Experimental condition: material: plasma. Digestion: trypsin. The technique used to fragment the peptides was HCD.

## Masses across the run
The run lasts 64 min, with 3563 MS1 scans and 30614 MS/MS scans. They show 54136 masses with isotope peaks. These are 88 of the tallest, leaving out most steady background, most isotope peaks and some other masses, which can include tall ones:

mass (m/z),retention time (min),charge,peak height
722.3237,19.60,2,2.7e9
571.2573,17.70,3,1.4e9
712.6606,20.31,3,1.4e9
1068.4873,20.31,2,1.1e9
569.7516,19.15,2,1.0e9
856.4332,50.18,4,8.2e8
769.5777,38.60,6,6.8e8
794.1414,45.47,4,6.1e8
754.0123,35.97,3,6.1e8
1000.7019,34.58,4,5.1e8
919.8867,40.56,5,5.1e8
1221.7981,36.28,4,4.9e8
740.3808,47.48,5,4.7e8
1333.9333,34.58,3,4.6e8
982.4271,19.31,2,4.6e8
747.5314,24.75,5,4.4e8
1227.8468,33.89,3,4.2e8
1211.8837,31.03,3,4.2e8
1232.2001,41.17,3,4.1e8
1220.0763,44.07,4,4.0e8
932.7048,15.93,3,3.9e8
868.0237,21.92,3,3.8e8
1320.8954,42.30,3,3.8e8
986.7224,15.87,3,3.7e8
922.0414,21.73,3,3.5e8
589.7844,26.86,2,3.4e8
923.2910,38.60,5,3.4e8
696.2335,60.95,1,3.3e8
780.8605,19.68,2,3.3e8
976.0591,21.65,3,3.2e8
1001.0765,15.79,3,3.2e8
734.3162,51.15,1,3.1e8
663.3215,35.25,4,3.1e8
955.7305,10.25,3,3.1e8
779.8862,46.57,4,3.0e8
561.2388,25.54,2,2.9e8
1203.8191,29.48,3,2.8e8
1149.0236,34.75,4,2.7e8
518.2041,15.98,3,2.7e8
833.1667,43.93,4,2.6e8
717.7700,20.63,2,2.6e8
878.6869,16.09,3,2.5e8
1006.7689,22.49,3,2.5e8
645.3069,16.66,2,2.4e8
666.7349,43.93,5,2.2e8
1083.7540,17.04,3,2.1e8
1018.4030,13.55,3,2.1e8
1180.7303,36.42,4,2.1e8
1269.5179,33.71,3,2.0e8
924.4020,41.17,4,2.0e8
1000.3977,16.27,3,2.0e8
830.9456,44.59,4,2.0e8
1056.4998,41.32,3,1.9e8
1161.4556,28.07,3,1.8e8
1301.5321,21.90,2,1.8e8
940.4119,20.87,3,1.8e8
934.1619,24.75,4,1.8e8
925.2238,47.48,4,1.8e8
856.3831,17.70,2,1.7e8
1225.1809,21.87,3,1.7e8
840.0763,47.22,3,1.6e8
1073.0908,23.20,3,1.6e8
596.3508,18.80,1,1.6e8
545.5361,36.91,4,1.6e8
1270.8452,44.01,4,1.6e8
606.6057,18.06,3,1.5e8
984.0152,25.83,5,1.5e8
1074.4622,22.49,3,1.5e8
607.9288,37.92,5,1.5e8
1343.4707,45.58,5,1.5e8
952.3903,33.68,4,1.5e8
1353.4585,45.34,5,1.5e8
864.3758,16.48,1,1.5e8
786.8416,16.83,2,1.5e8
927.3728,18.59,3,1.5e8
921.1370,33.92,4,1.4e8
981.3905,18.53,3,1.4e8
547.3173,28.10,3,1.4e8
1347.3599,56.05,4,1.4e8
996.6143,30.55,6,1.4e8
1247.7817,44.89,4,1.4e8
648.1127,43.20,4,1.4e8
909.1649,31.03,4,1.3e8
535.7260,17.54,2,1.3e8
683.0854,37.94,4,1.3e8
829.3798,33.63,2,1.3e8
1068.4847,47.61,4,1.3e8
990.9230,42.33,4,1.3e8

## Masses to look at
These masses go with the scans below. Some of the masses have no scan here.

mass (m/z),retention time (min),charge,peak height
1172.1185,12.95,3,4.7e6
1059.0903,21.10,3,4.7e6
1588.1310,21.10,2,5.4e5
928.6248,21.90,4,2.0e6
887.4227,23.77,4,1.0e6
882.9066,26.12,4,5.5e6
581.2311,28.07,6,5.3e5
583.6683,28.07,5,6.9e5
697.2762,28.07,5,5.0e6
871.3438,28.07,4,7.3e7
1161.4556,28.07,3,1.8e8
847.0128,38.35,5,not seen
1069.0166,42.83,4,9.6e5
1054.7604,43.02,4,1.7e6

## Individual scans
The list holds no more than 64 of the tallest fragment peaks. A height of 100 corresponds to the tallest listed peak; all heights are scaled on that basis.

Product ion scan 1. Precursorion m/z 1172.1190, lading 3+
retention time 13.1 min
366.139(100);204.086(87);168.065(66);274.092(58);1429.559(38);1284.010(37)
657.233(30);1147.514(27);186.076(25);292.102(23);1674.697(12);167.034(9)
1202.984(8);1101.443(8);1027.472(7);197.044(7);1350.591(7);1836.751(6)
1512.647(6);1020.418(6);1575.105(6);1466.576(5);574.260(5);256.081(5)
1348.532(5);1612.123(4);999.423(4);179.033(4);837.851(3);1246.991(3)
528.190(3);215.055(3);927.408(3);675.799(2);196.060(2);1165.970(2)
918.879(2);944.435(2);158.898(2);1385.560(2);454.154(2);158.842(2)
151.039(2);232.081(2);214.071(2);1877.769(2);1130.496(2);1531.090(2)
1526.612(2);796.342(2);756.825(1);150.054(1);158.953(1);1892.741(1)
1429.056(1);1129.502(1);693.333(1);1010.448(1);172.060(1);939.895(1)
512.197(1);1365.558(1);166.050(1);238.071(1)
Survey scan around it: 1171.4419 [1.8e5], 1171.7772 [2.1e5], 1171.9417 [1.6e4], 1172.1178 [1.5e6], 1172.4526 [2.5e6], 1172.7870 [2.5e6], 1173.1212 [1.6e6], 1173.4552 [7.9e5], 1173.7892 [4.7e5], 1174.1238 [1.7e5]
Potential peptides: unidentified

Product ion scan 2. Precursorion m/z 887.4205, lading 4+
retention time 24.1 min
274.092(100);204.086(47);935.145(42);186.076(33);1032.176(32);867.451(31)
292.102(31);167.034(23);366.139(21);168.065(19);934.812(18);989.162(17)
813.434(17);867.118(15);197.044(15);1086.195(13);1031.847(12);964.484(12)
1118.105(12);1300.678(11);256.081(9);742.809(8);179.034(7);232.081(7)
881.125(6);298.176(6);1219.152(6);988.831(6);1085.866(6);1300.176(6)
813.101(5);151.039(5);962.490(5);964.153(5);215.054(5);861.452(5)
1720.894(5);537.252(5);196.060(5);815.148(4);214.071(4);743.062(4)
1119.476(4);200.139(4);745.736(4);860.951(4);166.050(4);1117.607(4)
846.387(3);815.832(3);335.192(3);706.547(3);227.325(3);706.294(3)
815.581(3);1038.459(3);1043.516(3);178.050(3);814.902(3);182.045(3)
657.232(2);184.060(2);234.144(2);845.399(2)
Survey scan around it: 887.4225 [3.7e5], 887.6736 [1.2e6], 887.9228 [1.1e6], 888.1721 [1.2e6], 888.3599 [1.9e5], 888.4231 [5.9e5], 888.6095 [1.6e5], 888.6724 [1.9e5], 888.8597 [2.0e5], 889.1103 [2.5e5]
Potential peptides: no peptide assigned

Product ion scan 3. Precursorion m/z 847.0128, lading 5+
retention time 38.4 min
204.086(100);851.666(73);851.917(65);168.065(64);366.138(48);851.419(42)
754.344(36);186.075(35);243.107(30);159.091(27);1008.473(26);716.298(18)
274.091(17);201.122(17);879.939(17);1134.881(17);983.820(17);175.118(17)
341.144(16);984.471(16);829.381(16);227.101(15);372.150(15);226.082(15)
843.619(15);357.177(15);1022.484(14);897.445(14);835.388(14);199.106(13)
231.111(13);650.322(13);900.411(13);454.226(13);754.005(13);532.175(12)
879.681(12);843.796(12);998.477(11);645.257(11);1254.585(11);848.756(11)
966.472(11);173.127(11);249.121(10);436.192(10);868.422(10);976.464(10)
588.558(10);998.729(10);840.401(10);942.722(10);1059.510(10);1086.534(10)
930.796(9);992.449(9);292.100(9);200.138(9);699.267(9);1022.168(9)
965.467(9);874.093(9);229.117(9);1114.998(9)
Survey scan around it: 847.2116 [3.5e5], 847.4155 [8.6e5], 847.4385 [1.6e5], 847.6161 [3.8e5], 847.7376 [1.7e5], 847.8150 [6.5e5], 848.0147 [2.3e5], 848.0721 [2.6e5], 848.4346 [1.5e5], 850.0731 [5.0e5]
Potential peptides:
1. NQEC(+57.02)IALPENIC(+57.02)GIGWHLVGNSC(+57.02)LKITTAKENYDNAK 90%
Marked peaks: 159.091 imm(W) | 200.138 y2-H2O | 201.122 y2-NH3 | 226.082 b2-NH3 | 243.107 b2 | 341.144 internal PEN | 357.177 internal ENI | 372.150 b3 | 454.226 internal LPEN | 532.175 b4 | 645.257 b5 | 699.267 b6-NH3 | 716.298 b6 | 829.381 b7 | 843.619 precursor-NH3(5+) | 976.464 y17-H2O(2+) | 983.820 y26(3+) | 1059.510 y28(3+) | 1134.881 y30(3+) | 1254.585 y11

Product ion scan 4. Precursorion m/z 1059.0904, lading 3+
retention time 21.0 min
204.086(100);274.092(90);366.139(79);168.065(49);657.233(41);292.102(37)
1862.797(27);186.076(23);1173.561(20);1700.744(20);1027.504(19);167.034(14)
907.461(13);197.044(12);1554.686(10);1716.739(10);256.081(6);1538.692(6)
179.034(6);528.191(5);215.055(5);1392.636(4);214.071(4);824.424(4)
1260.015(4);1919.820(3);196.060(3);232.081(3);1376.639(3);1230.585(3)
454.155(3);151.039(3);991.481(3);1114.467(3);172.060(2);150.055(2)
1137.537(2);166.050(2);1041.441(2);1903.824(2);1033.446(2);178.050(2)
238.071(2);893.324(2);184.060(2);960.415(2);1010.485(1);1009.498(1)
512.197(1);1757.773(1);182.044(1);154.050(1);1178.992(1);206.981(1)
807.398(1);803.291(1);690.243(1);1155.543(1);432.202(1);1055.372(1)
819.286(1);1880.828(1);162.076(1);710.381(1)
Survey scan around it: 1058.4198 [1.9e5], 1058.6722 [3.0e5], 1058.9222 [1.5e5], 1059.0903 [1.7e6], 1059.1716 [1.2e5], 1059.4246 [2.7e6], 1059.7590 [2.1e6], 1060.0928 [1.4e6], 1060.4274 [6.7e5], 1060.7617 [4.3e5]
Potential peptides: none found

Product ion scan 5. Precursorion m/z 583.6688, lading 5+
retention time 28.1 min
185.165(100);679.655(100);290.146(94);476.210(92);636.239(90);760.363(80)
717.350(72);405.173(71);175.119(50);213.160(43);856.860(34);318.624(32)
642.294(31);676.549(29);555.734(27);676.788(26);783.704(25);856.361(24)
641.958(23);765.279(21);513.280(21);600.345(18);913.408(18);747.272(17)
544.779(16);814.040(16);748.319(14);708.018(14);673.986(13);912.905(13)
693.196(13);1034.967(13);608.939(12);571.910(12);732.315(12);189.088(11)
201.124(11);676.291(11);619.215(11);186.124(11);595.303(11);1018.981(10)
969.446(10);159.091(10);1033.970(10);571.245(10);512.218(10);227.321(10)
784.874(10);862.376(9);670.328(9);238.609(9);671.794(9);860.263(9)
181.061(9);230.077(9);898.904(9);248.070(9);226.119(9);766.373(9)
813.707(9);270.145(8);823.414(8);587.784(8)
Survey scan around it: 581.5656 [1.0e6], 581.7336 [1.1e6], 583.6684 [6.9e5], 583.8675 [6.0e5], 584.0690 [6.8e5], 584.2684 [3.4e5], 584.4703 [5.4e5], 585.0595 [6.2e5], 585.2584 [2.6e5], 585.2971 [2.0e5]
Potential peptides:
1. LVTDLTKVHTEC(+57.02)C(+57.02)H(+57.02)GDLLEC(+57.02)ADDR 10%
2. LVTDLTKVH(+57.02)TEC(+57.02)C(+57.02)HGDLLEC(+57.02)ADDR 10%
3. LVTDLTK(+57.02)VHTEC(+57.02)C(+57.02)HGDLLEC(+57.02)ADDR 10%
4. something unlisted 70%
Same sequence; the site is what is uncertain.
Marked peaks (best match): 175.119 y1 | 185.165 a2 | 201.124 internal VT | 213.160 b2 | 238.609 y4(2+) | 290.146 y2 | 318.624 y5(2+) | 405.173 y3 | 476.210 y4 | 619.215 y5-NH3 | 636.239 y5 | 641.958 b16(3+) | 642.294 b16(3+) iso1 | 679.655 b17(3+) | 717.350 b18(3+) | 747.272 y6-H2O | 760.363 b19(3+) | 765.279 y6 | 813.707 b20(3+) | 814.040 b20(3+) iso1 | 1018.981 b17(2+)

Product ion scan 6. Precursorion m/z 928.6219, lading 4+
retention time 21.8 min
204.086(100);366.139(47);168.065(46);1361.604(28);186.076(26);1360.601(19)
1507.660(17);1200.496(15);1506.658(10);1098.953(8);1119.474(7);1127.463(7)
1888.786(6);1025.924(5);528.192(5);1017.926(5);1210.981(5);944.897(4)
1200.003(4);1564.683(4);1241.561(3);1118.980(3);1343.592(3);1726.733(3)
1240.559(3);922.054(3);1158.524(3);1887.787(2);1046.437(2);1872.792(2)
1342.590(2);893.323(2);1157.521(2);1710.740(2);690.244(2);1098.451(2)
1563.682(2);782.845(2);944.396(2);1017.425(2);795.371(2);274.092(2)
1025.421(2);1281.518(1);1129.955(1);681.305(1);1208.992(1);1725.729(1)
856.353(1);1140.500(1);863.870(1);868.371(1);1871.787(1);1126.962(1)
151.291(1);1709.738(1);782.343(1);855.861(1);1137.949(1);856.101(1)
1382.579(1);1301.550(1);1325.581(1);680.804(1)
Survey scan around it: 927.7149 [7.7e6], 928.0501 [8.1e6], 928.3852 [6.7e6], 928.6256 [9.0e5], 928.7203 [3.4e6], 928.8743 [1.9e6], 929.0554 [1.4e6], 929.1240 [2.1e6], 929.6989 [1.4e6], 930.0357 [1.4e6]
Potential peptides: unknown

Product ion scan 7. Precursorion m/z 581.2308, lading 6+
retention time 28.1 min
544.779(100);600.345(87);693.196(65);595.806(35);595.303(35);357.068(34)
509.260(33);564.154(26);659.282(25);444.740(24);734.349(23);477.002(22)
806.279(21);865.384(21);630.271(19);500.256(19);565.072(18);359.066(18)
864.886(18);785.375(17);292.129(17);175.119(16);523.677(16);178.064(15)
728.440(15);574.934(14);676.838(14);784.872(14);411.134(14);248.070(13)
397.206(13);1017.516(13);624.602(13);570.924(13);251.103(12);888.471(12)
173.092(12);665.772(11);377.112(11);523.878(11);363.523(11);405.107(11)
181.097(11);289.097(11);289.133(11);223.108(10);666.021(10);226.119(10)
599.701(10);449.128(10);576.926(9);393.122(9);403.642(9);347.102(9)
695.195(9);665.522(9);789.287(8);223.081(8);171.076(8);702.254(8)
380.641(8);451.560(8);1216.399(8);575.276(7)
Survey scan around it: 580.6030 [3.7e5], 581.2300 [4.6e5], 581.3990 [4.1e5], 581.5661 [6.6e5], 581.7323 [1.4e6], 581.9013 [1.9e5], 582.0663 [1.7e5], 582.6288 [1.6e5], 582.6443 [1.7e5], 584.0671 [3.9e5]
Potential peptides:
1. C(+57.02)QC(+57.02)DELC(+57.02)SYYQSC(+57.02)C(+57.02)TDYTAEC(+57.02)KPQVTR 99%
Marked peaks: 173.092 internal TA | 175.119 y1 | 223.108 internal SY-CO | 226.119 internal PQ | 248.070 internal C(+57.02)S | 251.103 internal SY | 289.097 b2 | 289.133 internal C(+57.02)K | 292.129 internal YQ | 363.523 y9(3+) | 377.112 internal C(+57.02)TD | 393.122 internal C(+57.02)SY-H2O | 397.206 y10(3+) | 405.107 internal C(+57.02)DE | 411.134 internal C(+57.02)SY | 444.740 y7(2+) | 449.128 b3 | 451.560 y11(3+) | 500.256 y8-H2O(2+) | 509.260 y8(2+) | 544.779 y9(2+) | 564.154 b4 | 576.926 y14(3+) | 595.303 y10(2+) | 595.806 y10(2+) iso1 | 600.345 y5 | 630.271 y15(3+) | 659.282 y16(3+) | 676.838 y11(2+) | 693.196 b5 | 728.440 y6 | 734.349 y12(2+) | 784.872 y13(2+) | 785.375 y13(2+) iso1 | 806.279 b6 | 864.886 y14(2+) | 865.384 y14(2+) iso1 | 888.471 y7 | 1017.516 y8 | 1216.399 b9

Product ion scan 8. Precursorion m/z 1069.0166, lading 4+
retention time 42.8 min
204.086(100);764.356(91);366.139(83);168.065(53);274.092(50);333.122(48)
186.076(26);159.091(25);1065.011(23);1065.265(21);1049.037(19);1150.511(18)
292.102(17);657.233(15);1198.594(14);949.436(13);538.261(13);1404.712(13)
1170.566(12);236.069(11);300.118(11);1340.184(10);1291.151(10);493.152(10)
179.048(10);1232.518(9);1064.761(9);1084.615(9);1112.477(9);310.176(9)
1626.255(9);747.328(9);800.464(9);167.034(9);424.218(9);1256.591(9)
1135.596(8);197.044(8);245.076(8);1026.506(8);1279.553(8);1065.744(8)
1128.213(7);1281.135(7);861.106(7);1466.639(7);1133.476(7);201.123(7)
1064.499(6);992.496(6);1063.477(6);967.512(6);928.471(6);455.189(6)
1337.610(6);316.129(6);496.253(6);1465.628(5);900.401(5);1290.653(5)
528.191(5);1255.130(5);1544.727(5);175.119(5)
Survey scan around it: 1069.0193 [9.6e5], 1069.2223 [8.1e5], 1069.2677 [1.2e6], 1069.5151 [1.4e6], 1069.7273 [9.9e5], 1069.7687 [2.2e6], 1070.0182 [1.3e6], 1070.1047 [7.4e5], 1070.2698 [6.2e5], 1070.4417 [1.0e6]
Potential peptides:
1. DELTKNQVSLTC(+57.02)LVKGFYPSDIAVEWESNGQPENNYK 90%
Marked peaks: 159.091 imm(W) | 245.076 b2 | 300.118 internal PSD | 310.176 y2 | 424.218 y3 | 455.189 internal PENN | 496.253 internal KGFY | 538.261 y4 | 747.328 y6-NH3 | 764.356 y6 | 928.471 b8 | 949.436 y8 | 967.512 b17(2+) | 1049.037 b18(2+) | 1063.477 y9 | 1064.761 precursor-NH3(4+) | 1065.011 precursor-NH3(4+) iso1 | 1065.265 precursor-NH3(4+) iso2 | 1133.476 y10-NH3 | 1150.511 y10 | 1170.566 b31(3+) | 1198.594 b21(2+) | 1255.130 b22(2+) | 1279.553 y11 | 1290.653 b23(2+) | 1291.151 b23(2+) iso1 | 1340.184 b24(2+) | 1404.712 b25(2+) | 1465.628 y12 | 1466.639 y12 iso1

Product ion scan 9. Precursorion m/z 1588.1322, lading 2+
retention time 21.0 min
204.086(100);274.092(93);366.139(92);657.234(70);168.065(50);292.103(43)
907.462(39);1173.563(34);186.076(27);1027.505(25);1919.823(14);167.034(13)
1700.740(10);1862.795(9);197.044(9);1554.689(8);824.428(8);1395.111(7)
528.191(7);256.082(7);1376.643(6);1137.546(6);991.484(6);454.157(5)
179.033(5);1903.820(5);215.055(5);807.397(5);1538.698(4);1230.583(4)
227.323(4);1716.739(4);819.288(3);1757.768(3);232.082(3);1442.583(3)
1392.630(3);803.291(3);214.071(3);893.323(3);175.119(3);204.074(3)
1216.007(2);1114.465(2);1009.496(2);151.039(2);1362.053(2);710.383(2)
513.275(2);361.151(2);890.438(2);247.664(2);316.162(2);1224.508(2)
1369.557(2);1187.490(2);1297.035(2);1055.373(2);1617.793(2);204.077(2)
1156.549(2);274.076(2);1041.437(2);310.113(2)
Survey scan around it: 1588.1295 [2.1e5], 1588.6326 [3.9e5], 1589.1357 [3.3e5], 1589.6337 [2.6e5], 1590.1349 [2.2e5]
Potential peptides:
1. N(+2350.83)YTLTGR 90%
Marked peaks: 168.065 HexNAc-2H2O | 175.119 y1 | 186.076 HexNAc-H2O | 204.086 HexNAc | 274.092 NeuAc-H2O | 292.103 NeuAc | 316.162 y3-NH3 | 361.151 b3-H2O | 366.139 HexHexNAc | 528.191 Hex2HexNAc | 657.234 HexHexNAcNeuAc | 710.383 y6 | 824.428 Y0 | 1027.505 Y1 | 1173.563 Y1+Fuc | 1230.583 Y2 | 1376.643 Y2+Fuc | 1392.630 Y3 | 1554.689 Y4 | 1716.739 Y5

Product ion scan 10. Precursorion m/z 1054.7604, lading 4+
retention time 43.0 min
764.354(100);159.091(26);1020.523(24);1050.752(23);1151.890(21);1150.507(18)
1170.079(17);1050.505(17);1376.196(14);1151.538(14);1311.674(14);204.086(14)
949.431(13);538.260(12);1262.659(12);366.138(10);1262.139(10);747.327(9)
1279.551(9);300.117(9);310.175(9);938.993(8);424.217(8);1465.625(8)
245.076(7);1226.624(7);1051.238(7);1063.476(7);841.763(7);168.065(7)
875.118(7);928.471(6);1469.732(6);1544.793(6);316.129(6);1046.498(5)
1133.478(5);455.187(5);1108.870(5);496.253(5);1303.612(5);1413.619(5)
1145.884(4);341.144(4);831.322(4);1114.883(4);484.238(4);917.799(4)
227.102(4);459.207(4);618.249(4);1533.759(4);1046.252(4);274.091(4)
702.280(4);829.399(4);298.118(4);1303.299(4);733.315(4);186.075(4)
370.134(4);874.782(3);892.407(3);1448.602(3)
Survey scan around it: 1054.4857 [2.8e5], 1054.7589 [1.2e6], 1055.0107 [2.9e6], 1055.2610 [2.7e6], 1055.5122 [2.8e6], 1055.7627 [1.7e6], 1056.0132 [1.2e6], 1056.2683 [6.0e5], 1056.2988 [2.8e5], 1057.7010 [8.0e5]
Against scan 8, this peptide measures about 57.02 Da lighter. The peaks in common include that scan's y3, y4, y6, y8, y9, y10, y11 and y12. Shifted by that mass, divided by the ion's charge: that scan's b17(2+) to 938.993, b18(2+) to 1020.523, b21(2+) to 1170.079, b22(2+) to 1226.624, b23(2+) to 1262.139.
Potential peptides:
1. DELTKNQVSLTCLVKGFYPSDIAVEWESNGQPENNYK 99%
Marked peaks: 159.091 imm(W) | 227.102 internal PE | 245.076 b2 | 298.118 internal EW-H2O | 300.117 internal PSD | 310.175 y2 | 316.129 internal EW | 341.144 internal PEN | 424.217 y3 | 455.187 internal PENN | 459.207 b4 | 484.238 internal PSDIA | 496.253 internal KGFY | 538.260 y4 | 618.249 internal PENNY | 733.315 y12(2+) | 747.327 y6-NH3 | 764.354 y6 | 829.399 b7 | 841.763 b23(3+) | 874.782 b24(3+) | 875.118 b24(3+) iso1 | 892.407 y7 | 917.799 b25(3+) | 928.471 b8 | 938.993 b17(2+) | 949.431 y8 | 1020.523 b18(2+) | 1050.505 precursor-NH3(4+) | 1050.752 precursor-NH3(4+) iso1 | 1063.476 y9 | 1108.870 b30(3+) | 1133.478 y10-NH3 | 1150.507 y10 | 1170.079 b21(2+) | 1226.624 b22(2+) | 1262.139 b23(2+) | 1279.551 y11 | 1311.674 b24(2+) | 1376.196 b25(2+) | 1448.602 y12-NH3 | 1465.625 y12 | 1533.759 b27(2+) | 1544.793 b14

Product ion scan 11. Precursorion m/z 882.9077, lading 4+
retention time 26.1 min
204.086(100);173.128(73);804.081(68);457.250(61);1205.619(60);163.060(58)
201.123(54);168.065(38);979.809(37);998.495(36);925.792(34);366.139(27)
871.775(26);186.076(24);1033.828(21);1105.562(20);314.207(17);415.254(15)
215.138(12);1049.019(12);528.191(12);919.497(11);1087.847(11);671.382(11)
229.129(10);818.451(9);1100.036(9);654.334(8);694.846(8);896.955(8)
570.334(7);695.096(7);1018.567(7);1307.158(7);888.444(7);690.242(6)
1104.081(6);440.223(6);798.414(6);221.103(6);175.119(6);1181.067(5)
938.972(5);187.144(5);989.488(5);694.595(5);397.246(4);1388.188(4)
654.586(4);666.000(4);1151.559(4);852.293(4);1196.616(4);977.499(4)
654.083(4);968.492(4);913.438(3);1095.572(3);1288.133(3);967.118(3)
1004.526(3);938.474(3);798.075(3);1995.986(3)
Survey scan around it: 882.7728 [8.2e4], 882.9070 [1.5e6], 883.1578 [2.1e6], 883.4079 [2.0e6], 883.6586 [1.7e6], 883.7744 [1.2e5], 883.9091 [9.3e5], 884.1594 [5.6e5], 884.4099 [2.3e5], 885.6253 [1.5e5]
Potential peptides: unassigned

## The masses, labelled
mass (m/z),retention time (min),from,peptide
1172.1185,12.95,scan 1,unknown
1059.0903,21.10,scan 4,unknown
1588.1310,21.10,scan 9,N(+2350.83)YTLTGR
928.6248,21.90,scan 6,unknown
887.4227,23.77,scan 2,unknown
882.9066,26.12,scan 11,unknown
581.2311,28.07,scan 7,C(+57.02)QC(+57.02)DELC(+57.02)SYYQSC(+57.02)C(+57.02)TDYTAEC(+57.02)KPQVTR
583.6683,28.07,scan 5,LVTDLTKVHTEC(+57.02)C(+57.02)H(+57.02)GDLLEC(+57.02)ADDR (only a guess)
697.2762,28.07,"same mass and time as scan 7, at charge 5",C(+57.02)QC(+57.02)DELC(+57.02)SYYQSC(+57.02)C(+57.02)TDYTAEC(+57.02)KPQVTR
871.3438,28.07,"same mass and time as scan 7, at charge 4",C(+57.02)QC(+57.02)DELC(+57.02)SYYQSC(+57.02)C(+57.02)TDYTAEC(+57.02)KPQVTR
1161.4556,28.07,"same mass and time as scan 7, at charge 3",C(+57.02)QC(+57.02)DELC(+57.02)SYYQSC(+57.02)C(+57.02)TDYTAEC(+57.02)KPQVTR
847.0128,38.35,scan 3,NQEC(+57.02)IALPENIC(+57.02)GIGWHLVGNSC(+57.02)LKITTAKENYDNAK
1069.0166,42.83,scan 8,DELTKNQVSLTC(+57.02)LVKGFYPSDIAVEWESNGQPENNYK
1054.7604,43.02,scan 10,DELTKNQVSLTCLVKGFYPSDIAVEWESNGQPENNYK